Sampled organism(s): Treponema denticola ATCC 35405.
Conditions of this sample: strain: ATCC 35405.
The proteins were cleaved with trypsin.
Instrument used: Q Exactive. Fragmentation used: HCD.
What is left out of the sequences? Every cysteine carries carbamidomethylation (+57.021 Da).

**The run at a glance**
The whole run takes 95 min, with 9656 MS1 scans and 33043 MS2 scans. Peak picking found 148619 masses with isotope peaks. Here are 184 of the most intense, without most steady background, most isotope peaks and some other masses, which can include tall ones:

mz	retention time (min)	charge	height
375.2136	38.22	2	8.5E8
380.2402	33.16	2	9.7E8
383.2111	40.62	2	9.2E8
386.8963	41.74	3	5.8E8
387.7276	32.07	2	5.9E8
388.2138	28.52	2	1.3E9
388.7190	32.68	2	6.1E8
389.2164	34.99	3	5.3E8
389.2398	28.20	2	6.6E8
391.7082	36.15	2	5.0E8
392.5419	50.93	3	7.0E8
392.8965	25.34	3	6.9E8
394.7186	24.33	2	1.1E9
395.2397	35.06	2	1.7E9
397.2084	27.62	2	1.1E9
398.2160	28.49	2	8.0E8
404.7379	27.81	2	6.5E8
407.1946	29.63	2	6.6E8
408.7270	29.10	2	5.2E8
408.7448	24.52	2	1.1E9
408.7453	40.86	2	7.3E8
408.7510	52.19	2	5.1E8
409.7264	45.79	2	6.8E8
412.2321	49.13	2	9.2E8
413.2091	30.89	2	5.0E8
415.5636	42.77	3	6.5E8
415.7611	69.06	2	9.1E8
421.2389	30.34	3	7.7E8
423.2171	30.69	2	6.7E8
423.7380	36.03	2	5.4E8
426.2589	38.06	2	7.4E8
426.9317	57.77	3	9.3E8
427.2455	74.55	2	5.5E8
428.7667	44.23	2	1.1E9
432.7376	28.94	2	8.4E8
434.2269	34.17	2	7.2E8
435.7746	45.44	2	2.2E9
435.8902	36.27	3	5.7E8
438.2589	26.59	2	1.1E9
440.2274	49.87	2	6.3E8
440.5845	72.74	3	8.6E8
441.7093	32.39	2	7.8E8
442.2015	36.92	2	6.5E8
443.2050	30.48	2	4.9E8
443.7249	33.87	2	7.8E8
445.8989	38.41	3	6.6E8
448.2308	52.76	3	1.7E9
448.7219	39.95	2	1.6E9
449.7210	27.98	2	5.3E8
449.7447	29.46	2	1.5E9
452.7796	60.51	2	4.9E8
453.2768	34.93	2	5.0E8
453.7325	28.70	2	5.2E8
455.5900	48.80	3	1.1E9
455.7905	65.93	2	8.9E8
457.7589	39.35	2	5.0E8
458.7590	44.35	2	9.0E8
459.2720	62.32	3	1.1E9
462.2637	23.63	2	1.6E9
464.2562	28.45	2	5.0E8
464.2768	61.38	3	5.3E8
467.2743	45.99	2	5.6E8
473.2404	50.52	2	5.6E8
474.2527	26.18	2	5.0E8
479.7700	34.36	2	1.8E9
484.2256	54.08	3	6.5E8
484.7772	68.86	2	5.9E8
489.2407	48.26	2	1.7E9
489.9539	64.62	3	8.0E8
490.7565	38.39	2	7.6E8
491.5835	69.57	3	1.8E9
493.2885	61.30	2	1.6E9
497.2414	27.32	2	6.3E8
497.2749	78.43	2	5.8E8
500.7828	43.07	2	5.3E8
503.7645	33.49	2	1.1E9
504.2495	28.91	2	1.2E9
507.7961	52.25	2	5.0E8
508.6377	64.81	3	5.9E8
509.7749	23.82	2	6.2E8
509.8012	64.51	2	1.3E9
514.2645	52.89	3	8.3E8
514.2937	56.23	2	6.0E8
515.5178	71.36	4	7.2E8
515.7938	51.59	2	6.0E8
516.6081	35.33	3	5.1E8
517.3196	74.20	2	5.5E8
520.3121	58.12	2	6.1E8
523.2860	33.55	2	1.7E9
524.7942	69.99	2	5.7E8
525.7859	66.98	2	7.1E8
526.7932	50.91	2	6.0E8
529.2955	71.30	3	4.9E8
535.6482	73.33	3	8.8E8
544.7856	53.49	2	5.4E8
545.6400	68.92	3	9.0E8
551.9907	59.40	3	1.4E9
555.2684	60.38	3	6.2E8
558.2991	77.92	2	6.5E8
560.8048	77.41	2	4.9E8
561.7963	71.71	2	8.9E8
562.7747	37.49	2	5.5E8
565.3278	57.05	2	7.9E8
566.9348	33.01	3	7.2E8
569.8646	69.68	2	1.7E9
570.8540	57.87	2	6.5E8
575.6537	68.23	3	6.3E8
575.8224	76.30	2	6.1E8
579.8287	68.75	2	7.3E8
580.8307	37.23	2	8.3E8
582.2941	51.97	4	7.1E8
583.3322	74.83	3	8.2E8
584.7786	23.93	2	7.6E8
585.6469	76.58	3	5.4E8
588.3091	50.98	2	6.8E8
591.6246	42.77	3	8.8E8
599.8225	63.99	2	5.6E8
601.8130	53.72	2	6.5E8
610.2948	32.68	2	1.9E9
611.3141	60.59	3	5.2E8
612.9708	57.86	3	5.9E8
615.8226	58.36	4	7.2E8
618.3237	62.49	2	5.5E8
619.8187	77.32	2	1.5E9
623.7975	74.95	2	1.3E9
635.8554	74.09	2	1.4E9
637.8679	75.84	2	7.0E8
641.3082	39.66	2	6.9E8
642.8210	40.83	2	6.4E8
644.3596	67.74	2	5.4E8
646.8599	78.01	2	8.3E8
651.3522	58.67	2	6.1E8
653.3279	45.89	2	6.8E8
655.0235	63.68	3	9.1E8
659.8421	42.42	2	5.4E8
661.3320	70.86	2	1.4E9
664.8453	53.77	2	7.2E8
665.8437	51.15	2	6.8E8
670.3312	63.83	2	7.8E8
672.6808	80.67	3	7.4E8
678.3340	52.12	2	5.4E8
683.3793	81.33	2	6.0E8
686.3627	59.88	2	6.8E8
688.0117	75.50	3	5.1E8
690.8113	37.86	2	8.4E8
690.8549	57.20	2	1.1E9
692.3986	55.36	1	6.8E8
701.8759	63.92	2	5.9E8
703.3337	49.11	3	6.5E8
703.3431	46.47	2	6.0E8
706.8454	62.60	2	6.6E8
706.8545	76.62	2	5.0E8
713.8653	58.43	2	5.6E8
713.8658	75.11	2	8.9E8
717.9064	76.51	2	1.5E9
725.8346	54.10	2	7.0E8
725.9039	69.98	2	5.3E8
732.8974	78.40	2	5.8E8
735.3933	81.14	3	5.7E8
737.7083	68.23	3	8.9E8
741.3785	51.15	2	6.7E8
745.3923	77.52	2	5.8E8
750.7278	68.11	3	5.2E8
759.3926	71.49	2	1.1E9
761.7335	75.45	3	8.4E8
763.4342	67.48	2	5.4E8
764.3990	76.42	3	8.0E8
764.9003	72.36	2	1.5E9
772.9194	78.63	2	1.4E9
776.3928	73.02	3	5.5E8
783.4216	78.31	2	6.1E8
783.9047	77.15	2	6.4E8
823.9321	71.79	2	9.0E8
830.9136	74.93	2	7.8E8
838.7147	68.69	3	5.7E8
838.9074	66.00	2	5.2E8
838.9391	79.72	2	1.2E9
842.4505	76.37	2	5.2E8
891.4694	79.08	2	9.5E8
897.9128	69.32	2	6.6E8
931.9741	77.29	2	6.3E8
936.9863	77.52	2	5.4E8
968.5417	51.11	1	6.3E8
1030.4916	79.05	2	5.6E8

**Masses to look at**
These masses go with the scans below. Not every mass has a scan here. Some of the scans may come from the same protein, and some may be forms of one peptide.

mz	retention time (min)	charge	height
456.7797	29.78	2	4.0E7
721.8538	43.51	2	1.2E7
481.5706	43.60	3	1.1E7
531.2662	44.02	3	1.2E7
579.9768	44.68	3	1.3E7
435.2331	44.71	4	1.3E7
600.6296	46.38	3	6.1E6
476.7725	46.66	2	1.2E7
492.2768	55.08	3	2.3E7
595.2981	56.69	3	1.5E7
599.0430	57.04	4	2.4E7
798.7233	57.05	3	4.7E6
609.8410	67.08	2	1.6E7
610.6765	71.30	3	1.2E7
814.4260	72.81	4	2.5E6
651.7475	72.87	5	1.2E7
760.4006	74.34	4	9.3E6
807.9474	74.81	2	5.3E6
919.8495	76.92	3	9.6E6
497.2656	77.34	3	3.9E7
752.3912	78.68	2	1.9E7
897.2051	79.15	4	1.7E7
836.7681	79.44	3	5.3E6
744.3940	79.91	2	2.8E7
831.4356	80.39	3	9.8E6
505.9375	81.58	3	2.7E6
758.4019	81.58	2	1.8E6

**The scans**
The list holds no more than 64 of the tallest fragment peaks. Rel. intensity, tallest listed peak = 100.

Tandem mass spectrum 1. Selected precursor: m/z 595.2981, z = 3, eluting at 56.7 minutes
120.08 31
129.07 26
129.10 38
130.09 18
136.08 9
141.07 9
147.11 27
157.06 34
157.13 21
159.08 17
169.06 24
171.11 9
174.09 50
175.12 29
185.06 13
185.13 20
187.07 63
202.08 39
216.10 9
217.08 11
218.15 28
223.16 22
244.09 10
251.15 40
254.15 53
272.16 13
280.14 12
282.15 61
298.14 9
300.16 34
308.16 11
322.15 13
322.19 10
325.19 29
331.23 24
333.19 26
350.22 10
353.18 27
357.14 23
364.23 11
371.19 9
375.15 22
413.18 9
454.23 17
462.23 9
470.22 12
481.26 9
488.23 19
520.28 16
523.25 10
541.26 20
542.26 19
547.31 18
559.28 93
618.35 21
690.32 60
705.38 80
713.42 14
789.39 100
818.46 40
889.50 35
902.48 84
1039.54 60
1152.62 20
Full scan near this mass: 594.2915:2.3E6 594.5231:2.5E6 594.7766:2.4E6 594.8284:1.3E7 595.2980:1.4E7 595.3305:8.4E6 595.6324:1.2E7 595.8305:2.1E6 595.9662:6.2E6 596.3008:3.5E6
Explained peaks:
175.12 y1 +R
333.19 y3 +AS
462.23 y4 +E
559.28 y5 +P
280.14 y5 2+
690.32 y6 +M
789.39 y7 +V
902.48 y8 +L
1039.54 y9 +H
520.28 y9 2+
1152.62 y10 +L
202.08 b2 +NS
542.26 y5-NH3
185.06 b2-NH3
174.09 a2
298.14 internal PEA
322.19 internal ALH
350.22 internal HLV
364.23 internal LHL
481.26 internal HLVM
Rank 1: NSSGNTALHLVMPEASR
Estimated probability: 99%
Source protein: Ankyrin repeat protein (TDE_2693, Q73J83)
Probable second peptide in the scan: EGIALSASEIAK (2+, m/z 594.83): y1 147.11, b2 187.07, y2 218.15, b3 300.16, y3 331.23, b4 371.19, y5 547.31, y6 618.35, y7 705.38, y8 818.46, y9 889.50

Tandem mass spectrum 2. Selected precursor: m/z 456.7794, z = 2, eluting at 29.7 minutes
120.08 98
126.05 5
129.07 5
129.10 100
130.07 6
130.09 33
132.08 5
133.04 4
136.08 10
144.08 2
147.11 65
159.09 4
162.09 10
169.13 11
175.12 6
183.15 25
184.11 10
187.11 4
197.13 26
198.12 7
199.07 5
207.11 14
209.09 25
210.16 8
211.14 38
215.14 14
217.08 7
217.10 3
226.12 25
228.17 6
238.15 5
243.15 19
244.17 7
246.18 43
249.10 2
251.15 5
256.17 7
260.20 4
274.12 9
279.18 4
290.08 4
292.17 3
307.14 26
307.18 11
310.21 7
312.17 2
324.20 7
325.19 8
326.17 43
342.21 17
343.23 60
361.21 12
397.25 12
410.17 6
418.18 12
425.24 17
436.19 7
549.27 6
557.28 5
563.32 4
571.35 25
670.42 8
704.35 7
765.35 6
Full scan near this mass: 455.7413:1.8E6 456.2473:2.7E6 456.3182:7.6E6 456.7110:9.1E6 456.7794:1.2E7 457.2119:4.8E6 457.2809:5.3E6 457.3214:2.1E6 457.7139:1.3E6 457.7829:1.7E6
Explained peaks:
147.11 y1 +K
246.18 y2 +V
361.21 y3 +D
571.35 y5 +PI
243.15 b2 +NK
342.21 b3 +V
129.10 y1-H2O
130.09 y1-NH3
228.17 y2-H2O
226.12 b2-NH3
324.20 b3-H2O
325.19 b3-NH3
310.21 internal VPI
326.17 internal PID
425.24 internal VPID
Rank 1: NKVPIDVK
Estimated probability: 99%
Source protein: Ankyrin repeat protein (TDE_2693, Q73J83)

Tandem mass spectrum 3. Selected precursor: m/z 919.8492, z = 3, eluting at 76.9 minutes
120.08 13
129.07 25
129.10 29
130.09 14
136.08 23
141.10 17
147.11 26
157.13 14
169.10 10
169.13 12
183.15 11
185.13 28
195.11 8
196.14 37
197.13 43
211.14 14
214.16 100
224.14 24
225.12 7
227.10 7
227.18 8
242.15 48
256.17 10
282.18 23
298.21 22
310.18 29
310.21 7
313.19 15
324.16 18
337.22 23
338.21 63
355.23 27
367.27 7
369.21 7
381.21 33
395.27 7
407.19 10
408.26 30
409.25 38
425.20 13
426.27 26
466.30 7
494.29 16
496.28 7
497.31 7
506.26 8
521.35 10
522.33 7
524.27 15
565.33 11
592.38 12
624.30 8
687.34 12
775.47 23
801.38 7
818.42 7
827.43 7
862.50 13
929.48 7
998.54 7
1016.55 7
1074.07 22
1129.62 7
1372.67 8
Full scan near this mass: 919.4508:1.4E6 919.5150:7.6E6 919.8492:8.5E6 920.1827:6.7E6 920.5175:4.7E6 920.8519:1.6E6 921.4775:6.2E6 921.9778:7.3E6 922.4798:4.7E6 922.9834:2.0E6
Explained peaks:
147.11 y1 +K
310.18 y2 +Y
381.21 y3 +A
494.29 y4 +I
565.33 y5 +A
775.47 y7 +PL
862.50 y8 +S
1074.07 y19 2+
242.15 b2 +QI
355.23 b3 +L
426.27 b4 +A
129.10 y1-H2O
130.09 y1-NH3
1016.55 y18-H2O 2+
224.14 b2-H2O
225.12 b2-NH3
337.22 b3-H2O
338.21 b3-NH3
408.26 b4-H2O
409.25 b4-NH3
521.35 b5-H2O
522.33 b5-NH3
592.38 b6-H2O
214.16 a2
141.10 internal AP-CO
157.13 internal LA-CO
169.10 internal AP
183.15 internal PL-CO
185.13 internal LA
195.11 internal PP
211.14 internal PL
227.10 internal PE
227.18 internal IL
256.17 internal AIA
282.18 internal IAP
298.21 internal ILA
324.16 internal PPE
369.21 internal SPLA
395.27 internal PLAI
425.20 internal PPET
466.30 internal PLAIA
524.27 internal PPETV
687.34 internal PPETVY
136.08 imm Y
Rank 1: QILAIAPPETVYNKENLSPLAIAYK isolated at M+1
Estimated probability: 90%
Source protein: Ankyrin repeat protein (TDE_2693, Q73J83)

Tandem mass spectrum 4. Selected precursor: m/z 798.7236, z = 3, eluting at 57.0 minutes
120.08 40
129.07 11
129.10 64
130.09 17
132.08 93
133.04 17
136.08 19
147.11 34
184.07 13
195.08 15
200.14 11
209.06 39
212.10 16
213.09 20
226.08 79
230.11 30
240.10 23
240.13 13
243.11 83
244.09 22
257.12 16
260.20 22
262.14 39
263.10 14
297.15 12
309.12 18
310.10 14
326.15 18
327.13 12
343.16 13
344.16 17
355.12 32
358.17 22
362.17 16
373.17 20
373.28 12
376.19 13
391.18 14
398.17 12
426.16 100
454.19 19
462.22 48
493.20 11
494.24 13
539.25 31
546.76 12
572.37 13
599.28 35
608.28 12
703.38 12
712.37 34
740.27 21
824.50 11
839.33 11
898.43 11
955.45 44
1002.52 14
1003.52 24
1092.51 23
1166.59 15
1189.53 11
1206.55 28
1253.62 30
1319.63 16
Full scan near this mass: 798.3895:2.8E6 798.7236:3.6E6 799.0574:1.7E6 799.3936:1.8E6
Explained peaks:
147.11 y1 +K
262.14 y2 +D
391.18 y3 +E
462.22 y4 +A
599.28 y5 +H
712.37 y6 +I
898.43 y8 +AD
955.45 y9 +G
1092.51 y10 +H
546.76 y10 2+
1206.55 y11 +N
1319.63 y12 +I
243.11 b2 +NQ
344.16 b3 +T
129.10 y1-H2O
130.09 y1-NH3
373.17 y3-H2O
1189.53 y11-NH3
226.08 b2-NH3
326.15 b3-H2O
327.13 b3-NH3
244.09 internal GAD
343.16 internal QVD
358.17 internal QTQ
362.17 internal VDF
376.19 internal DFL
120.08 imm F
Rank 1: NQTQQVDFLINHGADIHAEDK isolated at M+1
Estimated probability: 99%
Source protein: Ankyrin repeat protein (TDE_2693, Q73J83)

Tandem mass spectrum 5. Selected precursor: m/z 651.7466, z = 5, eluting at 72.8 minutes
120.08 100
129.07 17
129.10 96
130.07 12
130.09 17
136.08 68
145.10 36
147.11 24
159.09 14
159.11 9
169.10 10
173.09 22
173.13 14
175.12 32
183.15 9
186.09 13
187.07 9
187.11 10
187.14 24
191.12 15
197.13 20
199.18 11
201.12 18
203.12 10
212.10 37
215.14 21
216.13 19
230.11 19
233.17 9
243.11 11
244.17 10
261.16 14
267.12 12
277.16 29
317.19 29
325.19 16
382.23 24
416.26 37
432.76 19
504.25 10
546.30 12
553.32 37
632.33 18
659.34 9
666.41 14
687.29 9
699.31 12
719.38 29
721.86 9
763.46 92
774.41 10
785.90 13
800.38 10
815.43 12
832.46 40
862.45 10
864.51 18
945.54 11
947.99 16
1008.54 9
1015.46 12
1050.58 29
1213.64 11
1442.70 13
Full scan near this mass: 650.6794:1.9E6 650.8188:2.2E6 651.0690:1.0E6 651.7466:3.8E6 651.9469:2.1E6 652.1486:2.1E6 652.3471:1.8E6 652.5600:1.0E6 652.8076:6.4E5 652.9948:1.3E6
Explained peaks:
175.12 y1 +R
317.19 y3 +AA
416.26 y4 +V
553.32 y5 +H
277.16 y5 2+
666.41 y6 +L
763.46 y7 +P
382.23 y7 2+
864.51 y8 +T
432.76 y8 2+
1050.58 y10 +GE
1213.64 y11 +Y
1442.70 y13 +DN
721.86 y13 2+
947.99 y17 2+
632.33 y17 3+
216.13 b2 +SK
719.38 b6
832.46 b7 +L
945.54 b8 +I
815.43 b7-NH3
129.07 internal AG
145.10 internal TA-CO
173.09 internal TA
186.09 internal AN
187.07 internal GE
187.14 internal IT-CO
197.13 internal IT-H2O
212.10 internal NP
215.14 internal IT
230.11 internal TAG
243.11 internal GAN
325.19 internal PNL
504.25 internal LFNE
120.08 imm F
136.08 imm Y
Rank 1: SKLFNELITAGANPNLKDNYGETPLHVAAR isolated at M+1
Estimated probability: 95%
Source protein: Ankyrin repeat protein (TDE_2693, Q73J83)

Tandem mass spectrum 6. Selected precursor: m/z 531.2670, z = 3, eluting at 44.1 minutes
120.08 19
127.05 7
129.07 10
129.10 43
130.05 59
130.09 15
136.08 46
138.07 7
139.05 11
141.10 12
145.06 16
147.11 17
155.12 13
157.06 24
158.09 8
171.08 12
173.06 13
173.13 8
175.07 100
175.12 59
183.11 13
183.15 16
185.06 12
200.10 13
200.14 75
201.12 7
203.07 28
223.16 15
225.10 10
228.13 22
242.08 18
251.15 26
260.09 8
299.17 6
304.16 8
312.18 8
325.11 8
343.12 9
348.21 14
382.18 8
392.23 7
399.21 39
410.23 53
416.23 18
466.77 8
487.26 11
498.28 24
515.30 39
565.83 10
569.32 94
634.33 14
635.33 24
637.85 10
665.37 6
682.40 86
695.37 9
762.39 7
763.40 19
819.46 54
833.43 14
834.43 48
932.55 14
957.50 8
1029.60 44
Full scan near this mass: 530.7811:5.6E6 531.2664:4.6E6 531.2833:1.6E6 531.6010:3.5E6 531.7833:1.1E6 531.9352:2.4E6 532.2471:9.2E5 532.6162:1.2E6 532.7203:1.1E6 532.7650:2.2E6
Explained peaks:
175.12 y1 +R
312.18 y2 +H
399.21 y3 +S
498.28 y4 +V
569.32 y5 +A
682.40 y6 +L
819.46 y7 +H
410.23 y7 2+
932.55 y8 +L
466.77 y8 2+
1029.60 y9 +P
515.30 y9 2+
565.83 y10 2+ +T
637.85 y12 2+ +GS
695.37 y13 2+ +N(deam)
203.07 b2 +DS
158.09 y1-NH3
382.18 y3-NH3
665.37 y6-NH3
185.06 b2-H2O
175.07 a2
127.05 internal GS-H2O
145.06 internal GS
173.06 internal N(deam)G
223.16 internal LH-CO
225.10 internal SH
242.08 internal SN(deam)G-H2O
251.15 internal LH
260.09 internal SN(deam)G
348.21 internal PLH
Rank 1: DSN(deam)GSTPLHLAVSHR
Estimated probability: 90%
Source protein: Ankyrin repeat protein (TDE_2693, Q73J83)

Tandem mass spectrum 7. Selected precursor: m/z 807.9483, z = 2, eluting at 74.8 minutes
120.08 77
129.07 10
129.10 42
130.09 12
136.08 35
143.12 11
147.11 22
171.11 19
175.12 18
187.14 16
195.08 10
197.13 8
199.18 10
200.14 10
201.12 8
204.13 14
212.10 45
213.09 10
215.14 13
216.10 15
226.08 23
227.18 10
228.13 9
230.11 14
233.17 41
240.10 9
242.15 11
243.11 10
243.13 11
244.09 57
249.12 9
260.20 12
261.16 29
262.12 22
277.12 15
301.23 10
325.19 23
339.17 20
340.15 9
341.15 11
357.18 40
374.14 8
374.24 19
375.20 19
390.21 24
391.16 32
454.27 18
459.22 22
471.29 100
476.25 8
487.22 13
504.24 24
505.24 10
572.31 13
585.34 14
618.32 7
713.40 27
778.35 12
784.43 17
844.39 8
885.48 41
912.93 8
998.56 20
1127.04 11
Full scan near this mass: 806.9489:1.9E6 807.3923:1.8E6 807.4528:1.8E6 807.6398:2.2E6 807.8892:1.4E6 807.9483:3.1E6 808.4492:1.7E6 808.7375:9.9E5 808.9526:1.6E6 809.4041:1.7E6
Explained peaks:
147.11 y1 +K
260.20 y2 +L
374.24 y3 +N
471.29 y4 +P
585.34 y5 +N
713.40 y7 +GA
784.43 y8 +A
885.48 y9 +T
998.56 y10 +I
261.16 b2 +LF
375.20 b3 +N
504.24 b4 +E
129.10 y1-H2O
130.09 y1-NH3
454.27 y4-NH3
487.22 b4-NH3
233.17 a2
476.25 a4
212.10 internal TAG-H2O
230.11 internal TAG
243.11 internal GAN
325.19 internal PNL
339.17 internal NEL-H2O
357.18 internal NEL
391.16 internal FNE
120.08 imm F
Rank 1: LFNELITAGANPNLK
Estimated probability: 99%
Source protein: Ankyrin repeat protein (TDE_2693, Q73J83)

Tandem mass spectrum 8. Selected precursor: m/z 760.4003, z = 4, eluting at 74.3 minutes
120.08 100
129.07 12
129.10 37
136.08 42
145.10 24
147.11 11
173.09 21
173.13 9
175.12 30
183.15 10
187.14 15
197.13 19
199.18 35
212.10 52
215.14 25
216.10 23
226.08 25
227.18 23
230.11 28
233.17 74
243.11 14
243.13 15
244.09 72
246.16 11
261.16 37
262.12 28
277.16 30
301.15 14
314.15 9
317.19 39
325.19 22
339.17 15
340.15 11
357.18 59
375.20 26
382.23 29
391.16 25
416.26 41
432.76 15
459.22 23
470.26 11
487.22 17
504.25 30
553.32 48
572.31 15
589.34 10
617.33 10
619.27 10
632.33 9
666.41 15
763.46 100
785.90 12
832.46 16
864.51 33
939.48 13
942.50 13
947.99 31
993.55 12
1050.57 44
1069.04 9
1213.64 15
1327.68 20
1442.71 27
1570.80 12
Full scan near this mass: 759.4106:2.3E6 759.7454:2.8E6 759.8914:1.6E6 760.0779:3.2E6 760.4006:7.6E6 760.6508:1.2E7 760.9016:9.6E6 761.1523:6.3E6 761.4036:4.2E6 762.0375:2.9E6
Against scan 7, this peptide measures about 1423.69 Da heavier. The peaks in common include that scan's b2, b3 and b4. Moved by the same mass: scan 7's y1 to 1570.80 (y14 here).
Explained peaks:
175.12 y1 +R
246.16 y2 +A
317.19 y3 +A
416.26 y4 +V
553.32 y5 +H
277.16 y5 2+
666.41 y6 +L
763.46 y7 +P
382.23 y7 2+
864.51 y8 +T
432.76 y8 2+
993.55 y9 +E
1050.57 y10 +G
1213.64 y11 +Y
1327.68 y12 +N
1442.71 y13 +D
1570.80 y14 +K
785.90 y14 2+
947.99 y17 2+ +PNL
632.33 y17 3+
1069.04 y20 2+ +GAN
261.16 b2 +LF
375.20 b3 +N
504.25 b4 +E
617.33 b5 +L
939.48 y17-NH3 2+
487.22 b4-NH3
942.50 b9-NH3
233.17 a2
129.07 internal AG
145.10 internal TA-CO
173.09 internal TA
187.14 internal IT-CO
197.13 internal IT-H2O
199.18 internal LI-CO
212.10 internal NP
215.14 internal IT
216.10 internal NE-CO
226.08 internal NE-H2O
227.18 internal LI
230.11 internal TAG
243.11 internal GAN
243.13 internal EL
244.09 internal NE
262.12 internal FN
301.15 internal TAGA
314.15 internal AGAN
325.19 internal PNL
339.17 internal NEL-H2O
357.18 internal NEL
391.16 internal FNE
470.26 internal NELI
120.08 imm F
136.08 imm Y
Rank 1: LFNELITAGANPNLKDNYGETPLHVAAR
Estimated probability: 99%
Source protein: Ankyrin repeat protein (TDE_2693, Q73J83)

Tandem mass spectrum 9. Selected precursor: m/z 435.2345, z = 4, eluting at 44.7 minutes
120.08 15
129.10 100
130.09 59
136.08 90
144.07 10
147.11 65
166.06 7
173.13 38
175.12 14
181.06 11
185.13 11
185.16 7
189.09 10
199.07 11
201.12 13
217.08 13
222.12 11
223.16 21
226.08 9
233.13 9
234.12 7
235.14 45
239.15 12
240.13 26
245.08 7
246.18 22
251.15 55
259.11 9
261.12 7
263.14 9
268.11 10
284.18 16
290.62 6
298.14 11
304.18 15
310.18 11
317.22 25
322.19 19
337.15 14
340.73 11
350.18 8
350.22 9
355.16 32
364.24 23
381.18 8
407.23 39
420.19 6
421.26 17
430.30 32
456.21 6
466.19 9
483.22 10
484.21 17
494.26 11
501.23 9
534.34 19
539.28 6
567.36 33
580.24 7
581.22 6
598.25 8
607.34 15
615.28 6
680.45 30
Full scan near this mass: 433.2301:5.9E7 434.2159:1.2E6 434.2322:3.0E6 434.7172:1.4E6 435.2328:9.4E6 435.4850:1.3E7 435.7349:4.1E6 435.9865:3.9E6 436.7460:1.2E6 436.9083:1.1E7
Explained peaks:
147.11 y1 +K
246.18 y2 +V
317.22 y3 +A
430.30 y4 +L
567.36 y5 +H
284.18 y5 2+
680.45 y6 +L
340.73 y6 2+
501.23 b4
615.28 b5 +N
129.10 y1-H2O
130.09 y1-NH3
239.15 b2-H2O
240.13 b2-NH3
120.08 b2-H2O 2+
355.16 b3-NH3
483.22 b4-H2O
484.21 b4-NH3
598.25 b5-NH3
322.19 internal HLA
350.22 internal VLH
364.24 internal LHL
421.26 internal HLAV
Rank 1: QKDENQDTVLHLAVK
Estimated probability: 99%
Source protein: Ankyrin repeat protein (TDE_2693, Q73J83)

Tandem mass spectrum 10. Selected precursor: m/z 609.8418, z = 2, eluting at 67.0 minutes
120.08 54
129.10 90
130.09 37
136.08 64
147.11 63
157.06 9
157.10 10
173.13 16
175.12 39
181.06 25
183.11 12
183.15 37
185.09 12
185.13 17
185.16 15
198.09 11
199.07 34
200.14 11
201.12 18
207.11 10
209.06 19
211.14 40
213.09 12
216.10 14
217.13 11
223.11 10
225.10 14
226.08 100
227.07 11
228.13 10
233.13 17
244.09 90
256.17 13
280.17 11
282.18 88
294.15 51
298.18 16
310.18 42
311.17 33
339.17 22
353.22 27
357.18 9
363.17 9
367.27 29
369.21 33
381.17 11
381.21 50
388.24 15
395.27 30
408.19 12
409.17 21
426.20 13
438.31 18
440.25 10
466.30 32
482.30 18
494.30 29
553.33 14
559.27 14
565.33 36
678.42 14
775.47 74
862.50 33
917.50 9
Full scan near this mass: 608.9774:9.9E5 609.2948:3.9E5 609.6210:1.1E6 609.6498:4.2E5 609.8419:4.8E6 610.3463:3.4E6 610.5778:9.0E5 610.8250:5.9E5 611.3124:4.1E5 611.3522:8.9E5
Explained peaks:
147.11 y1 +K
310.18 y2 +Y
381.21 y3 +A
494.30 y4 +I
565.33 y5 +A
678.42 y6 +L
775.47 y7 +P
388.24 y7 2+
862.50 y8 +S
244.09 b2 +EN
357.18 b3 +L
129.10 y1-H2O
130.09 y1-NH3
226.08 b2-H2O
227.07 b2-NH3
339.17 b3-H2O
426.20 b4-H2O
216.10 a2
157.10 internal SP-CO
173.13 internal LS-CO
183.11 internal LS-H2O
183.15 internal PL-CO
185.09 internal SP
185.13 internal LA
200.14 internal NL-CO
201.12 internal LS
211.14 internal PL
228.13 internal NL
256.17 internal AIA
280.17 internal LSP-H2O
282.18 internal PLA
298.18 internal LSP
369.21 internal SPLA
395.27 internal PLAI
466.30 internal PLAIA
136.08 imm Y
Rank 1: ENLSPLAIAYK
Estimated probability: 99%
Source protein: Ankyrin repeat protein (TDE_2693, Q73J83)

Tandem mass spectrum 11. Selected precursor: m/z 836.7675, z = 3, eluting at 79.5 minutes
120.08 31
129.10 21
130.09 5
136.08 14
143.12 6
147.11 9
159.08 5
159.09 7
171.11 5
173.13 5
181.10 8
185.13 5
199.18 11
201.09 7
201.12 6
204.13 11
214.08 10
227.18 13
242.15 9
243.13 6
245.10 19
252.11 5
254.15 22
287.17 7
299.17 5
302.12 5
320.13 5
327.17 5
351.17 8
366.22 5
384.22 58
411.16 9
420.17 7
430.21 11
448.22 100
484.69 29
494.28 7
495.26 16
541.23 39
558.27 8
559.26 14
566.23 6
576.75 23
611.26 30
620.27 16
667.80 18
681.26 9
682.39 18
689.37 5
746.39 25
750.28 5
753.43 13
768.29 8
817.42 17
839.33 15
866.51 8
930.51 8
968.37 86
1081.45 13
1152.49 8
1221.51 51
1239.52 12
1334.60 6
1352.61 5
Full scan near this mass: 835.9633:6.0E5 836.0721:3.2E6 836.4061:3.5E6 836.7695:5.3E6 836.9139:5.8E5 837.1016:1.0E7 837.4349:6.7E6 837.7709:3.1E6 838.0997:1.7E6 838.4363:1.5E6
Explained peaks:
147.11 y1 +K
204.13 y2 +G
351.17 y3 +M(ox)
448.22 y4 +P
689.37 y6 +IQ
746.39 y7 +G
817.42 y8 +A
930.51 y9 +L
252.11 b2 +HN
566.23 b5 +NAE
681.26 b6 +D
768.29 b7 +S
839.33 b8 +A
420.17 b8 2+
968.37 b9 +E
484.69 b9 2+
1081.45 b10 +I
541.23 b10 2+
1152.49 b11 +A
576.75 b11 2+
1239.52 b12 +S
620.27 b12 2+
1352.61 b13 +I
129.10 y1-H2O
130.09 y1-NH3
287.17 y3-CH4SO
384.22 y4-CH4SO
430.21 y4-H2O
559.26 y5-NH3
682.39 y7-CH4SO
753.43 y8-CH4SO
866.51 y9-CH4SO
750.28 b7-H2O
411.16 b8-H2O 2+
1221.51 b12-H2O
611.26 b12-H2O 2+
1334.60 b13-H2O
667.80 b13-H2O 2+
143.12 internal GI-CO
159.08 internal SA
171.11 internal GI
173.13 internal SI-CO
185.13 internal IA
199.18 internal IL-CO
201.09 internal AE
201.12 internal SI
227.18 internal IL
242.15 internal IQ
243.13 internal EI
245.10 internal PM(ox)
299.17 internal GIQ
302.12 internal PM(ox)G
Rank 1: HNNAEDSAEIASILLLAGIQPM(ox)GK
Estimated probability: 99%
Source protein: Ankyrin repeat protein (TDE_2693, Q73J83)

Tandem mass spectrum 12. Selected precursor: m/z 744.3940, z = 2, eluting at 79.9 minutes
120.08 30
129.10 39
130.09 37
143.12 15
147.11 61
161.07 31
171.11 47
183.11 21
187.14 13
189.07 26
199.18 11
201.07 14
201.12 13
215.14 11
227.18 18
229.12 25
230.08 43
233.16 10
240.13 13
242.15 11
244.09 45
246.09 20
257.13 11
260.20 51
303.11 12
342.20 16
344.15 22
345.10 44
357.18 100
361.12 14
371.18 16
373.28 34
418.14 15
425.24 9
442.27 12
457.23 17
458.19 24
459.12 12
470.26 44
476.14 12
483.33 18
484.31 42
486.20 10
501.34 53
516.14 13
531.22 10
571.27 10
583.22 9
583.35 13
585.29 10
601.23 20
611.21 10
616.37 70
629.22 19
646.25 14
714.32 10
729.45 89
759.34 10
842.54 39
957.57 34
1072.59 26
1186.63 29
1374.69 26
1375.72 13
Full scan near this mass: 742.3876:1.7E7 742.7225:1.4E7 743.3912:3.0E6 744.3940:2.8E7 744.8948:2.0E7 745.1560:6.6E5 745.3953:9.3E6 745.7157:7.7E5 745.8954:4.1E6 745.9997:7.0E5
Explained peaks:
147.11 y1 +K
260.20 y2 +L
373.28 y3 +L
501.34 y4 +Q
616.37 y5 +D
729.45 y6 +L
842.54 y7 +I
957.57 y8 +D
1072.59 y9 +D
1186.63 y10 +N
1374.69 y12 +GM
171.11 b2 +IG
531.22 b5 +MND
646.25 b6 +D
759.34 b7 +I
129.10 y1-H2O
130.09 y1-NH3
483.33 y4-H2O
484.31 y4-NH3
629.22 b6-NH3
143.12 a2
161.07 internal GM-CO
189.07 internal GM
199.18 internal IL-CO
201.12 internal DI-CO
227.18 internal IL
229.12 internal DI
230.08 internal ND
242.15 internal QL
244.09 internal DQ
246.09 internal MN
303.11 internal GMN
342.20 internal DIL
344.15 internal DDI
345.10 internal NDD
357.18 internal LDQ
361.12 internal MND
418.14 internal GMND
457.23 internal DDIL
458.19 internal NDDI
470.26 internal ILDQ
476.14 internal MNDD
Rank 1: IGMNDDILDQLLK
Estimated probability: 99%
Source protein: Ankyrin repeat protein (TDE_2693, Q73J83)

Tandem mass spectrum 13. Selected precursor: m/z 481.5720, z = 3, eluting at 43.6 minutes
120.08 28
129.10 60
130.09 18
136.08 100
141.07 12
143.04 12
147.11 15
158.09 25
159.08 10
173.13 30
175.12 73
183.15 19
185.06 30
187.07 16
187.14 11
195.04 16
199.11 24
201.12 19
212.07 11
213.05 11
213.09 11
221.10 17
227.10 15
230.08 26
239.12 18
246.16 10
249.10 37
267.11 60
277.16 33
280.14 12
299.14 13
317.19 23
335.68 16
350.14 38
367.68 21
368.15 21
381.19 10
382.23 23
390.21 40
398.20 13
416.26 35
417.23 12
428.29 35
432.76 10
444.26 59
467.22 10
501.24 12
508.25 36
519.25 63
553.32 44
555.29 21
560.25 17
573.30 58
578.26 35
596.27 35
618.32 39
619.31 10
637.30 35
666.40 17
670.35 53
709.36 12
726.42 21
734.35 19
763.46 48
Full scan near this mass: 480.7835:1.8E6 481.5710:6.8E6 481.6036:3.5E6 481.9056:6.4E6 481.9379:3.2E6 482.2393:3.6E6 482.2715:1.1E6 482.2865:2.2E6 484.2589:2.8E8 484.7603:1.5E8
Relative to scan 8, this peptide measures about 1595.88 Da lighter. Shared peaks include scan 8's y3, y4, y5, y5 2+, y6, y7, y7 2+ and y8 2+.
Explained peaks:
175.12 y1 +R
246.16 y2 +A
317.19 y3 +A
416.26 y4 +V
553.32 y5 +H
277.16 y5 2+
666.40 y6 +L
763.46 y7 +P
382.23 y7 2+
432.76 y8 2+ +T
230.08 b2 +DN
158.09 y1-NH3
212.07 b2-H2O
213.05 b2-NH3
136.08 imm Y
Rank 1: DNYGETPLHVAAR
Estimated probability: 99%
Source protein: Ankyrin repeat protein (TDE_2693, Q73J83)

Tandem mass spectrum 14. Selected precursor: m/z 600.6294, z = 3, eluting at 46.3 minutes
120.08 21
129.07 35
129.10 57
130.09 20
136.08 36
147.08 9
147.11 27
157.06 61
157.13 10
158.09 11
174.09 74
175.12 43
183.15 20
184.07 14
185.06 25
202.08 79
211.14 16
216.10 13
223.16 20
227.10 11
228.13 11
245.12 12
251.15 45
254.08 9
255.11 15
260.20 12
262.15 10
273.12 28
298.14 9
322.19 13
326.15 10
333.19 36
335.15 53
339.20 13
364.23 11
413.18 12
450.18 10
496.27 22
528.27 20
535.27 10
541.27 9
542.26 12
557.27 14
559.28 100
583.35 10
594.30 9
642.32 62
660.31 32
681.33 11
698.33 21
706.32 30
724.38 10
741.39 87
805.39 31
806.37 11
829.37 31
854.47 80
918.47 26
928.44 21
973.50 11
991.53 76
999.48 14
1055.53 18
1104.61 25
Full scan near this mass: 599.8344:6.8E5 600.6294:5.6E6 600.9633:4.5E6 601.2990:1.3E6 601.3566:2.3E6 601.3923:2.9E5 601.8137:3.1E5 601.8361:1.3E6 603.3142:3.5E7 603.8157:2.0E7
Compared with scan 1, the neutral mass is about 15.99 Da heavier. Recurring here: that scan's b2, y1, y3 and y5. Shifted by that mass, divided by the ion's charge: that scan's y6 to 706.32, y7 to 805.39, y8 to 918.47, y9 to 1055.53, y9 2+ to 528.27.
Explained peaks:
175.12 y1 +R
262.15 y2 +S
333.19 y3 +A
559.28 y5 +PE
706.32 y6 +M(ox)
805.39 y7 +V
918.47 y8 +L
1055.53 y9 +H
528.27 y9 2+
202.08 b2 +NS
158.09 y1-NH3
245.12 y2-NH3
541.27 y5-H2O
542.26 y5-NH3
642.32 y6-CH4SO
741.39 y7-CH4SO
854.47 y8-CH4SO
991.53 y9-CH4SO
496.27 y9-CH4SO 2+
1104.61 y10-CH4SO
184.07 b2-H2O
185.06 b2-NH3
174.09 a2
298.14 internal PEA
322.19 internal ALH
364.23 internal LHL
Rank 1: NSSGNTALHLVM(ox)PEASR
Estimated probability: 99%
Source protein: Ankyrin repeat protein (TDE_2693, Q73J83)
Probable second peptide in the scan: NSAVMYCISR (2+, m/z 600.78): b3 273.12, y4 535.27, y5 698.33, y6 829.37, y7 928.44, y8 999.48

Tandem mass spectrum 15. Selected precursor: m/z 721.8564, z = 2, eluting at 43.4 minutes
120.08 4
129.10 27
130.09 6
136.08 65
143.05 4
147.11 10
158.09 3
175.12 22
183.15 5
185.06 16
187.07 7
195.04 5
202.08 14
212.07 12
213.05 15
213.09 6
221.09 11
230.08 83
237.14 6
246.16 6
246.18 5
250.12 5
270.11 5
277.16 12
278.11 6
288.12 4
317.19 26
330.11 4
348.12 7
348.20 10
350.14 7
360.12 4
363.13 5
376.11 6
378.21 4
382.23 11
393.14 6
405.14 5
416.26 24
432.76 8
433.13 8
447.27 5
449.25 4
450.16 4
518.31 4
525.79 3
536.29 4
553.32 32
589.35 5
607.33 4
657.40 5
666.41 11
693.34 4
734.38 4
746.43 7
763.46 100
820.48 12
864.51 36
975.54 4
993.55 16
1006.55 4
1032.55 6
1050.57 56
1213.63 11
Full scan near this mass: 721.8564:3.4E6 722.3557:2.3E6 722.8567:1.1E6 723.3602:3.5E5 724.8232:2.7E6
The same neutral mass as scan 13, in a different charge state and at about the same time. Shared peaks include that scan's y2, y3, y4, y5, y6, y7, y7 2+ and y8 2+.
Explained peaks:
175.12 y1 +R
246.16 y2 +A
317.19 y3 +A
416.26 y4 +V
553.32 y5 +H
666.41 y6 +L
763.46 y7 +P
382.23 y7 2+
864.51 y8 +T
432.76 y8 2+
993.55 y9 +E
1050.57 y10 +G
525.79 y10 2+
1213.63 y11 +Y
607.33 y11 2+
230.08 b2 +DN
393.14 b3 +Y
450.16 b4 +G
158.09 y1-NH3
536.29 y5-NH3
746.43 y7-NH3
975.54 y9-H2O
1032.55 y10-H2O
212.07 b2-H2O
213.05 b2-NH3
376.11 b3-NH3
433.13 b4-NH3
202.08 a2
187.07 internal GE
221.09 internal YG
237.14 internal HV
250.12 internal NY-CO
270.11 internal GET-H2O
278.11 internal NY
288.12 internal GET
348.20 internal PLH
350.14 internal YGE
447.27 internal PLHV
449.25 internal TPLH
518.31 internal PLHVA
589.35 internal PLHVAA
136.08 imm Y
Rank 1: DNYGETPLHVAAR
Estimated probability: 99%
Source protein: Ankyrin repeat protein (TDE_2693, Q73J83)

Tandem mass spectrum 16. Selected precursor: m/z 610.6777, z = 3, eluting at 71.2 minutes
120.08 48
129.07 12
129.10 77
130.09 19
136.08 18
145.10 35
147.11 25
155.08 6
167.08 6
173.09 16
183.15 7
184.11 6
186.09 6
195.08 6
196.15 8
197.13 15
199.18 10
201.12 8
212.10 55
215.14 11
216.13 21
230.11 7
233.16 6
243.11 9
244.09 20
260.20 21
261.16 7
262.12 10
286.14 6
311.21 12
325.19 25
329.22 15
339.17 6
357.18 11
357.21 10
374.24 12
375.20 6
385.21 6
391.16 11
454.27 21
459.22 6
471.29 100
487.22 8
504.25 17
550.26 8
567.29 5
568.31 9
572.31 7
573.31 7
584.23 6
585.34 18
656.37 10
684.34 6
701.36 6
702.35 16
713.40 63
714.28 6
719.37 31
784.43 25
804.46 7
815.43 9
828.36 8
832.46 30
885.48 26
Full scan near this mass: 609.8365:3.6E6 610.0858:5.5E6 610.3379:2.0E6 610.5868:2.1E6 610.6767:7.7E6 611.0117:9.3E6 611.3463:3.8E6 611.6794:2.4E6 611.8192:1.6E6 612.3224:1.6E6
Relative to scan 7, this peptide measures about 215.13 Da heavier. Shared peaks include scan 7's y1, y2, y3, y4, y5, y7, y8 and y9. Shifted by that mass: that scan's b4 to 719.37 (b6 here).
Explained peaks:
147.11 y1 +K
260.20 y2 +L
374.24 y3 +N
471.29 y4 +P
585.34 y5 +N
656.37 y6 +A
713.40 y7 +G
784.43 y8 +A
885.48 y9 +T
216.13 b2 +SK
329.22 b3 +L
719.37 b6 +FNE
832.46 b7 +L
129.10 y1-H2O
130.09 y1-NH3
357.21 y3-NH3
454.27 y4-NH3
568.31 y5-NH3
311.21 b3-H2O
573.31 b5-NH3
701.36 b6-H2O
702.35 b6-NH3
815.43 b7-NH3
804.46 a7
129.07 internal AG
145.10 internal TA-CO
155.08 internal TA-H2O
173.09 internal TA
184.11 internal NP-CO
186.09 internal AN
197.13 internal IT-H2O
212.10 internal NP
215.14 internal IT
230.11 internal TAG
233.16 internal LF-CO
243.11 internal GAN
244.09 internal NE
261.16 internal LF
262.12 internal FN
325.19 internal PNL
339.17 internal NEL-H2O
357.18 internal NEL
375.20 internal LFN
391.16 internal FNE
504.25 internal LFNE
120.08 imm F
Rank 1: SKLFNELITAGANPNLK
Estimated probability: 99%
Source protein: Ankyrin repeat protein (TDE_2693, Q73J83)

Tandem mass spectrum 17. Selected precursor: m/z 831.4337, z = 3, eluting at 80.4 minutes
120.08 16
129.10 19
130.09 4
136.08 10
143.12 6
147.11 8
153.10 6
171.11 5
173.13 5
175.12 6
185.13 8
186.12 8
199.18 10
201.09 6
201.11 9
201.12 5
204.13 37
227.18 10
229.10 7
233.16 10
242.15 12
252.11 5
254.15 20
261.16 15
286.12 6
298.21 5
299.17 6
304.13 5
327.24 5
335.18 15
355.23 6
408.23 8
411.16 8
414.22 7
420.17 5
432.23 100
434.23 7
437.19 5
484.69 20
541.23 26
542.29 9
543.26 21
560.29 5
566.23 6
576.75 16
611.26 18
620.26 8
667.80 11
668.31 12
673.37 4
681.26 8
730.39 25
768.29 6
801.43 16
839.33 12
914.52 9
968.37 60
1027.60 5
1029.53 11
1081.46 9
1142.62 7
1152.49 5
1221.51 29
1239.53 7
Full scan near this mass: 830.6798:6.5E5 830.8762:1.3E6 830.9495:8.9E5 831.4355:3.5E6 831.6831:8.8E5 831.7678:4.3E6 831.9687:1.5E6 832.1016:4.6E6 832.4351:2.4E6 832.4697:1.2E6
Compared with scan 11, the neutral mass is about 16.00 Da lighter. Shared peaks include scan 11's b10, b10 2+, b11, b11 2+, b12, b12 2+, y1 and y2. Moved by the same mass: scan 11's y3 to 335.18, y4 to 432.23, y6 to 673.37, y7 to 730.39, y8 to 801.43.
Explained peaks:
147.11 y1 +K
204.13 y2 +G
335.18 y3 +M
432.23 y4 +P
560.29 y5 +Q
673.37 y6 +I
730.39 y7 +G
801.43 y8 +A
914.52 y9 +L
1027.60 y10 +L
252.11 b2 +HN
437.19 b4 +NA
566.23 b5 +E
681.26 b6 +D
768.29 b7 +S
839.33 b8 +A
420.17 b8 2+
968.37 b9 +E
484.69 b9 2+
1081.46 b10 +I
541.23 b10 2+
1152.49 b11 +A
576.75 b11 2+
1239.53 b12 +S
620.26 b12 2+
129.10 y1-H2O
130.09 y1-NH3
186.12 y2-H2O
543.26 y5-NH3
411.16 b8-H2O 2+
1221.51 b12-H2O
611.26 b12-H2O 2+
667.80 b13-H2O 2+
143.12 internal GI-CO
171.11 internal GI
173.13 internal SI-CO
185.13 internal IA
199.18 internal IL-CO
201.09 internal AE
201.11 internal PM-CO
201.12 internal SI
227.18 internal IL
229.10 internal PM
242.15 internal IQ
286.12 internal PMG
298.21 internal LLA
299.17 internal GIQ
355.23 internal LLAG
668.31 b13-H2O 2+ isotope
Rank 1: HNNAEDSAEIASILLLAGIQPMGK
Estimated probability: 99%
Source protein: Ankyrin repeat protein (TDE_2693, Q73J83)

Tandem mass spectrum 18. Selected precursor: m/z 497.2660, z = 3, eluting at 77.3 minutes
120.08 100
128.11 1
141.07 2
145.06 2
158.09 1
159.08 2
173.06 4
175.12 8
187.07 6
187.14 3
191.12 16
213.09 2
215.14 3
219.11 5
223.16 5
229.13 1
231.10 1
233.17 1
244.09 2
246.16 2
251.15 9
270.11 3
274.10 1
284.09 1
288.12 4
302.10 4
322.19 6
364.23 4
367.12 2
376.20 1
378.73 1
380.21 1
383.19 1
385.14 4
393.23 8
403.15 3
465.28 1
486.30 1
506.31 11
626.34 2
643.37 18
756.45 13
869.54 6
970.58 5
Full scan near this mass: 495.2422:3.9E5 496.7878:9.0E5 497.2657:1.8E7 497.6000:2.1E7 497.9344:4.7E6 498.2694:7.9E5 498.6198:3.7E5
Explained peaks:
175.12 y1 +R
246.16 y2 +A
393.23 y3 +F
506.31 y4 +I
643.37 y5 +H
322.19 y5 2+
756.45 y6 +L
378.73 y6 2+
869.54 y7 +L
970.58 y8 +T
219.11 b2 +FA
158.09 y1-NH3
229.13 y2-NH3
376.20 y3-NH3
626.34 y5-NH3
191.12 a2
145.06 internal DG-CO
159.08 internal AD-CO
173.06 internal DG
187.07 internal AD
187.14 internal TL-CO
213.09 internal ET-H2O
215.14 internal TL
223.16 internal LH-CO
231.10 internal ET
244.09 internal ADG
251.15 internal LH
270.11 internal GET-H2O
284.09 internal DGE-H2O
288.12 internal GET
302.10 internal DGE
364.23 internal LLH
403.15 internal DGET
465.28 internal TLLH
120.08 imm F
Rank 1: FADGETLLHIFAR
Estimated probability: 99%
Source protein: Ankyrin repeat protein (TDE_2693, Q73J83)

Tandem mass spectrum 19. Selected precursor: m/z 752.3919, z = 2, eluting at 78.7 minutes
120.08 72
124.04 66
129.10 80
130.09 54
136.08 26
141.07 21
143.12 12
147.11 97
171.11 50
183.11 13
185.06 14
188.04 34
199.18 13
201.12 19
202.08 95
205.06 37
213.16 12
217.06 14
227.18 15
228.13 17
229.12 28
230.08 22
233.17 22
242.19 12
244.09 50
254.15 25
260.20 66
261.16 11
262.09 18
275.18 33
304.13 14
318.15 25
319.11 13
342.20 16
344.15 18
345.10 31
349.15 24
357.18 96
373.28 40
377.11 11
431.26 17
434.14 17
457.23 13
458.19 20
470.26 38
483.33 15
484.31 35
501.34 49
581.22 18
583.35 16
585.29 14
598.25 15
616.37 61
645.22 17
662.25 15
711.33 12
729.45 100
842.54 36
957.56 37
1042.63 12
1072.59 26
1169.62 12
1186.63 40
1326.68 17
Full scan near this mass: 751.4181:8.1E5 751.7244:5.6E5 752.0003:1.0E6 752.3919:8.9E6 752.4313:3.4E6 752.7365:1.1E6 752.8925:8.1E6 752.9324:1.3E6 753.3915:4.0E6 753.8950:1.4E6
Against scan 12, the neutral mass is about 16.00 Da heavier. Shared peaks include scan 12's y3, y4, y5, y6, y7, y8, y9 and y10. Moved by the same mass: scan 12's b6 to 662.25.
Explained peaks:
147.11 y1 +K
260.20 y2 +L
373.28 y3 +L
501.34 y4 +Q
616.37 y5 +D
729.45 y6 +L
842.54 y7 +I
957.56 y8 +D
1072.59 y9 +D
1186.63 y10 +N
171.11 b2 +IG
318.15 b3 +M(ox)
662.25 b6 +NDD
129.10 y1-H2O
130.09 y1-NH3
242.19 y2-H2O
483.33 y4-H2O
484.31 y4-NH3
1326.68 y12-CH4SO
254.15 b3-CH4SO
598.25 b6-CH4SO
645.22 b6-NH3
711.33 b7-CH4SO
143.12 a2
319.11 internal GM(ox)N
342.20 internal DIL
344.15 internal DDI
345.10 internal NDD
357.18 internal LDQ
377.11 internal M(ox)ND
434.14 internal GM(ox)ND
457.23 internal DDIL
458.19 internal NDDI
470.26 internal ILDQ
Rank 1: IGM(ox)NDDILDQLLK
Estimated probability: 99%
Source protein: Ankyrin repeat protein (TDE_2693, Q73J83)

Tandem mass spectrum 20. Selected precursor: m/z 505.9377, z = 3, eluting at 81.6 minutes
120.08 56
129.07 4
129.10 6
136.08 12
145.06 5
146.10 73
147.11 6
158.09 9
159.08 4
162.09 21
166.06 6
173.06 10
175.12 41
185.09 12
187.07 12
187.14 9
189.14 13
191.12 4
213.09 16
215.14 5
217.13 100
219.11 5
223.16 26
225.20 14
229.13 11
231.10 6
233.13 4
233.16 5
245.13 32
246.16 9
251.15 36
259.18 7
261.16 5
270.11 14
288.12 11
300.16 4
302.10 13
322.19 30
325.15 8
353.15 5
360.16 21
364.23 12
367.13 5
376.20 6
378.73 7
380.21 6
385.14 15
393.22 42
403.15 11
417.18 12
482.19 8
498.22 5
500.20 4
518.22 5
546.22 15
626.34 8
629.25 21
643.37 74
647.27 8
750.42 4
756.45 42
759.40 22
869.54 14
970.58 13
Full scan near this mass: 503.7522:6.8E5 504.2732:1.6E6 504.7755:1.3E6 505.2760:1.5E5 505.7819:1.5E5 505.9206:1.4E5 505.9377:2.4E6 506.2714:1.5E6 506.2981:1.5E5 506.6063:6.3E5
Compared with scan 18, this peptide measures about 26.02 Da heavier. Recurring here: scan 18's y2, y3, y5, y5 2+, y6, y6 2+, y7 and y8. Moved by the same mass: scan 18's b2 to 245.13.
Explained peaks:
175.12 y1 +R
246.16 y2 +A
393.22 y3 +F
643.37 y5 +HI
322.19 y5 2+
756.45 y6 +L
378.73 y6 2+
869.54 y7 +L
970.58 y8 +T
245.13 b2 +(+26)-FA
360.16 b3 +D
417.18 b4 +G
546.22 b5 +E
647.27 b6 +T
158.09 y1-NH3
229.13 y2-NH3
376.20 y3-NH3
626.34 y5-NH3
629.25 b6-H2O
146.10 a1
217.13 a2
518.22 a5
145.06 internal DG-CO
159.08 internal AD-CO
173.06 internal DG
187.07 internal AD
187.14 internal TL-CO
191.12 internal FA-CO
213.09 internal ET-H2O
215.14 internal TL
219.11 internal FA
223.16 internal LH-CO
231.10 internal ET
233.16 internal IF-CO
251.15 internal LH
261.16 internal IF
270.11 internal GET-H2O
288.12 internal GET
302.10 internal DGE
364.23 internal LLH
403.15 internal DGET
120.08 imm F
Rank 1: (+26)-FADGETLLHIFAR
Estimated probability: 90%
Source protein: Ankyrin repeat protein (TDE_2693, Q73J83)

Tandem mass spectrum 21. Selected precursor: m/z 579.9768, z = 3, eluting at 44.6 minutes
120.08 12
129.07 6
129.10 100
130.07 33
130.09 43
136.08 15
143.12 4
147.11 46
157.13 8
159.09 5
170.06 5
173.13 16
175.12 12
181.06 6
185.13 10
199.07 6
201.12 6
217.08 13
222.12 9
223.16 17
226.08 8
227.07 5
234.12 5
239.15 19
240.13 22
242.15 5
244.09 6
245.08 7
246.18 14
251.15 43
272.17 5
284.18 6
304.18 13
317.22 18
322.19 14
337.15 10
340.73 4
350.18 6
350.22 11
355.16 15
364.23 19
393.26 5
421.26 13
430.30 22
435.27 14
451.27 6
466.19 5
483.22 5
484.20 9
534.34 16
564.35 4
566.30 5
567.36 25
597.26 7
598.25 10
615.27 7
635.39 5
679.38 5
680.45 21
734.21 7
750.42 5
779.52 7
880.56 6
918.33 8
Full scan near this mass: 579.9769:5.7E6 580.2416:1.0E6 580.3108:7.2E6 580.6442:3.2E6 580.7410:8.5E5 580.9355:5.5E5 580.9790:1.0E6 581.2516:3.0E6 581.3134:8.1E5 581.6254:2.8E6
The same neutral mass as scan 9, at another charge and at about the same time. Shared peaks include that scan's y1, y2, y3, y4, y5, y5 2+, y6 and y6 2+.
Explained peaks:
147.11 y1 +K
246.18 y2 +V
317.22 y3 +A
430.30 y4 +L
567.36 y5 +H
284.18 y5 2+
680.45 y6 +L
340.73 y6 2+
779.52 y7 +V
880.56 y8 +T
615.27 b5
129.10 y1-H2O
130.09 y1-NH3
239.15 b2-H2O
240.13 b2-NH3
120.08 b2-H2O 2+
355.16 b3-NH3
483.22 b4-H2O
484.20 b4-NH3
597.26 b5-H2O
598.25 b5-NH3
322.19 internal HLA
350.22 internal VLH
364.23 internal LHL
421.26 internal HLAV
435.27 internal LHLA
451.27 internal TVLH
Rank 1: QKDENQDTVLHLAVK
Estimated probability: 99%
Source protein: Ankyrin repeat protein (TDE_2693, Q73J83)

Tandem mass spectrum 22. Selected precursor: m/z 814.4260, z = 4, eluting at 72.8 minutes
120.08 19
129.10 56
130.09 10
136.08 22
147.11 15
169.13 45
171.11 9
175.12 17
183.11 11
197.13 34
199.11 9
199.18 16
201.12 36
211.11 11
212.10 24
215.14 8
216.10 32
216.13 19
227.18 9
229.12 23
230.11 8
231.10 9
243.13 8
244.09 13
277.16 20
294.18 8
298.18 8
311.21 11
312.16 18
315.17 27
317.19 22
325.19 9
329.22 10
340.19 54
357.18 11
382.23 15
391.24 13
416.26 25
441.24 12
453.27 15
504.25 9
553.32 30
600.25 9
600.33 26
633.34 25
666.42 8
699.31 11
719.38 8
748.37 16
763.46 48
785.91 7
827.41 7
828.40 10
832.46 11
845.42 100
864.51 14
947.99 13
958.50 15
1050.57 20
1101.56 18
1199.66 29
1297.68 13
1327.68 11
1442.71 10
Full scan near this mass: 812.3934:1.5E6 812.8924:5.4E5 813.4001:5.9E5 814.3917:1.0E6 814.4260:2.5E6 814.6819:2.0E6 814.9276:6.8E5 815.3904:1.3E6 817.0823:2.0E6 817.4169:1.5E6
Relative to scan 8, this peptide measures about 216.10 Da heavier. Shared peaks include that scan's y7, y7 2+, y8, y10, y12, y13, y14 2+ and y17 2+.
Explained peaks:
175.12 y1 +R
317.19 y3 +AA
416.26 y4 +V
553.32 y5 +H
277.16 y5 2+
763.46 y7 +PL
382.23 y7 2+
864.51 y8 +T
1050.57 y10 +GE
1327.68 y12 +NY
1442.71 y13 +D
785.91 y14 2+ +K
947.99 y17 2+ +PNL
216.13 b2 +SK
329.22 b3 +L
719.38 b6 +FNE
832.46 b7 +L
199.11 b2-NH3
311.21 b3-H2O
212.10 internal TAG-H2O
230.11 internal TAG
244.09 internal GAN(deam)
325.19 internal PNL
357.18 internal NEL
441.24 internal ETPL
504.25 internal LFNE
120.08 imm F
136.08 imm Y
Rank 1: SKLFNELITAGAN(deam)PNLKDNYGETPLHVAAR
Estimated probability: 80%
Source protein: Ankyrin repeat protein (TDE_2693, Q73J83), if the peptide is right

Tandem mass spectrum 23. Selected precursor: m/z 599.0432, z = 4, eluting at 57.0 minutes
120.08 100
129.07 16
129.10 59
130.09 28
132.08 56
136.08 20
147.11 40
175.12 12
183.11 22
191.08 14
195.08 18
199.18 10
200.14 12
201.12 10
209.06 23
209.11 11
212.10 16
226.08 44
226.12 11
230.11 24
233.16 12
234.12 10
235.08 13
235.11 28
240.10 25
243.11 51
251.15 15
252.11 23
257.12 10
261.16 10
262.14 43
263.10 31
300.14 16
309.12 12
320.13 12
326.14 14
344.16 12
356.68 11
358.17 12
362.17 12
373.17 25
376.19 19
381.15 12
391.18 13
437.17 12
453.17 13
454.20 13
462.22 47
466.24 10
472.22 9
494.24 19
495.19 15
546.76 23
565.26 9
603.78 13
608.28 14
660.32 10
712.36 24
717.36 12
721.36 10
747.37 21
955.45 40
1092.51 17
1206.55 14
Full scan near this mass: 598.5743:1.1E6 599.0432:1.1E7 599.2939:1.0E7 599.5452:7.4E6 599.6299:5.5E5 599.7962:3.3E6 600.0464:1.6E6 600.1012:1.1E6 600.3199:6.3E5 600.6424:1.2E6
Explained peaks:
147.11 y1 +K
262.14 y2 +D
391.18 y3 +E
462.22 y4 +A
300.14 y5 2+ +H
712.36 y6 +I
356.68 y6 2+
955.45 y9 +GAD
1092.51 y10 +H
546.76 y10 2+
1206.55 y11 +N
603.78 y11 2+
660.32 y12 2+ +I
243.11 b2 +NQ
344.16 b3 +T
472.22 b4 +Q
129.10 y1-H2O
130.09 y1-NH3
373.17 y3-H2O
226.08 b2-NH3
326.14 b3-H2O
454.20 b4-H2O
129.07 internal GA
209.11 internal HA
212.10 internal QT-H2O
230.11 internal QT
233.16 internal FL-CO
235.11 internal DF-CO
251.15 internal IH
252.11 internal NH
257.12 internal QQ
261.16 internal FL
263.10 internal DF
358.17 internal QTQ
362.17 internal VDF
376.19 internal DFL
381.15 internal HGAD
120.08 imm F
Rank 1: NQTQQVDFLINHGADIHAEDK
Estimated probability: 99%
Source protein: Ankyrin repeat protein (TDE_2693, Q73J83)

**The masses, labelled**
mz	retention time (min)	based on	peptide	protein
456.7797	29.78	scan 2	NKVPIDVK	Ankyrin repeat protein (Q73J83)
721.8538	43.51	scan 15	DNYGETPLHVAAR	Ankyrin repeat protein (Q73J83)
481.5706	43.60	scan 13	DNYGETPLHVAAR	Ankyrin repeat protein (Q73J83)
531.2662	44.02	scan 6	DSN(deam)GSTPLHLAVSHR	Ankyrin repeat protein (Q73J83)
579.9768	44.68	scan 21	QKDENQDTVLHLAVK	Ankyrin repeat protein (Q73J83)
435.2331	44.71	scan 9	QKDENQDTVLHLAVK	Ankyrin repeat protein (Q73J83)
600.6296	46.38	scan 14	NSSGNTALHLVM(ox)PEASR	Ankyrin repeat protein (Q73J83)
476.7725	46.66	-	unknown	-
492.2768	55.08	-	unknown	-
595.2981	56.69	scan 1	NSSGNTALHLVMPEASR	Ankyrin repeat protein (Q73J83)
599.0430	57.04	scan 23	NQTQQVDFLINHGADIHAEDK	Ankyrin repeat protein (Q73J83)
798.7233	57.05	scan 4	NQTQQVDFLINHGADIHAEDK isolated at M+1	Ankyrin repeat protein (Q73J83)
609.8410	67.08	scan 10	ENLSPLAIAYK	Ankyrin repeat protein (Q73J83)
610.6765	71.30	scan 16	SKLFNELITAGANPNLK	Ankyrin repeat protein (Q73J83)
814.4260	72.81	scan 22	SKLFNELITAGAN(deam)PNLKDNYGETPLHVAAR (uncertain)	Ankyrin repeat protein (Q73J83), if the peptide is right
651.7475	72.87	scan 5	SKLFNELITAGANPNLKDNYGETPLHVAAR isolated at M+1	Ankyrin repeat protein (Q73J83)
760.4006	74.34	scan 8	LFNELITAGANPNLKDNYGETPLHVAAR	Ankyrin repeat protein (Q73J83)
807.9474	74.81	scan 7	LFNELITAGANPNLK	Ankyrin repeat protein (Q73J83)
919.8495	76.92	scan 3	QILAIAPPETVYNKENLSPLAIAYK isolated at M+1	Ankyrin repeat protein (Q73J83)
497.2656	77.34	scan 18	FADGETLLHIFAR	Ankyrin repeat protein (Q73J83)
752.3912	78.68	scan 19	IGM(ox)NDDILDQLLK	Ankyrin repeat protein (Q73J83)
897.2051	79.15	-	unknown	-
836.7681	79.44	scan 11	HNNAEDSAEIASILLLAGIQPM(ox)GK	Ankyrin repeat protein (Q73J83)
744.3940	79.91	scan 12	IGMNDDILDQLLK	Ankyrin repeat protein (Q73J83)
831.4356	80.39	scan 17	HNNAEDSAEIASILLLAGIQPMGK	Ankyrin repeat protein (Q73J83)
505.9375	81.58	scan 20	(+26)-FADGETLLHIFAR	Ankyrin repeat protein (Q73J83)
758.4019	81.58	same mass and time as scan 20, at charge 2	(+26)-FADGETLLHIFAR	Ankyrin repeat protein (Q73J83)

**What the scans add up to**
- Scans 1, 2, 3, 4, 5, 6, 7, 8, 9, 10, 11, 12, 13, 14, 15, 16, 17, 18, 19, 20, 21 and 23: 15 peptides of Ankyrin repeat protein (TDE_2693, Q73J83). These scans cover residues 156-170, 179-227, 245-257, 270-277, 311-370, 393-413 and 443-457 of its 933 residues. Scan 22 may belong here too.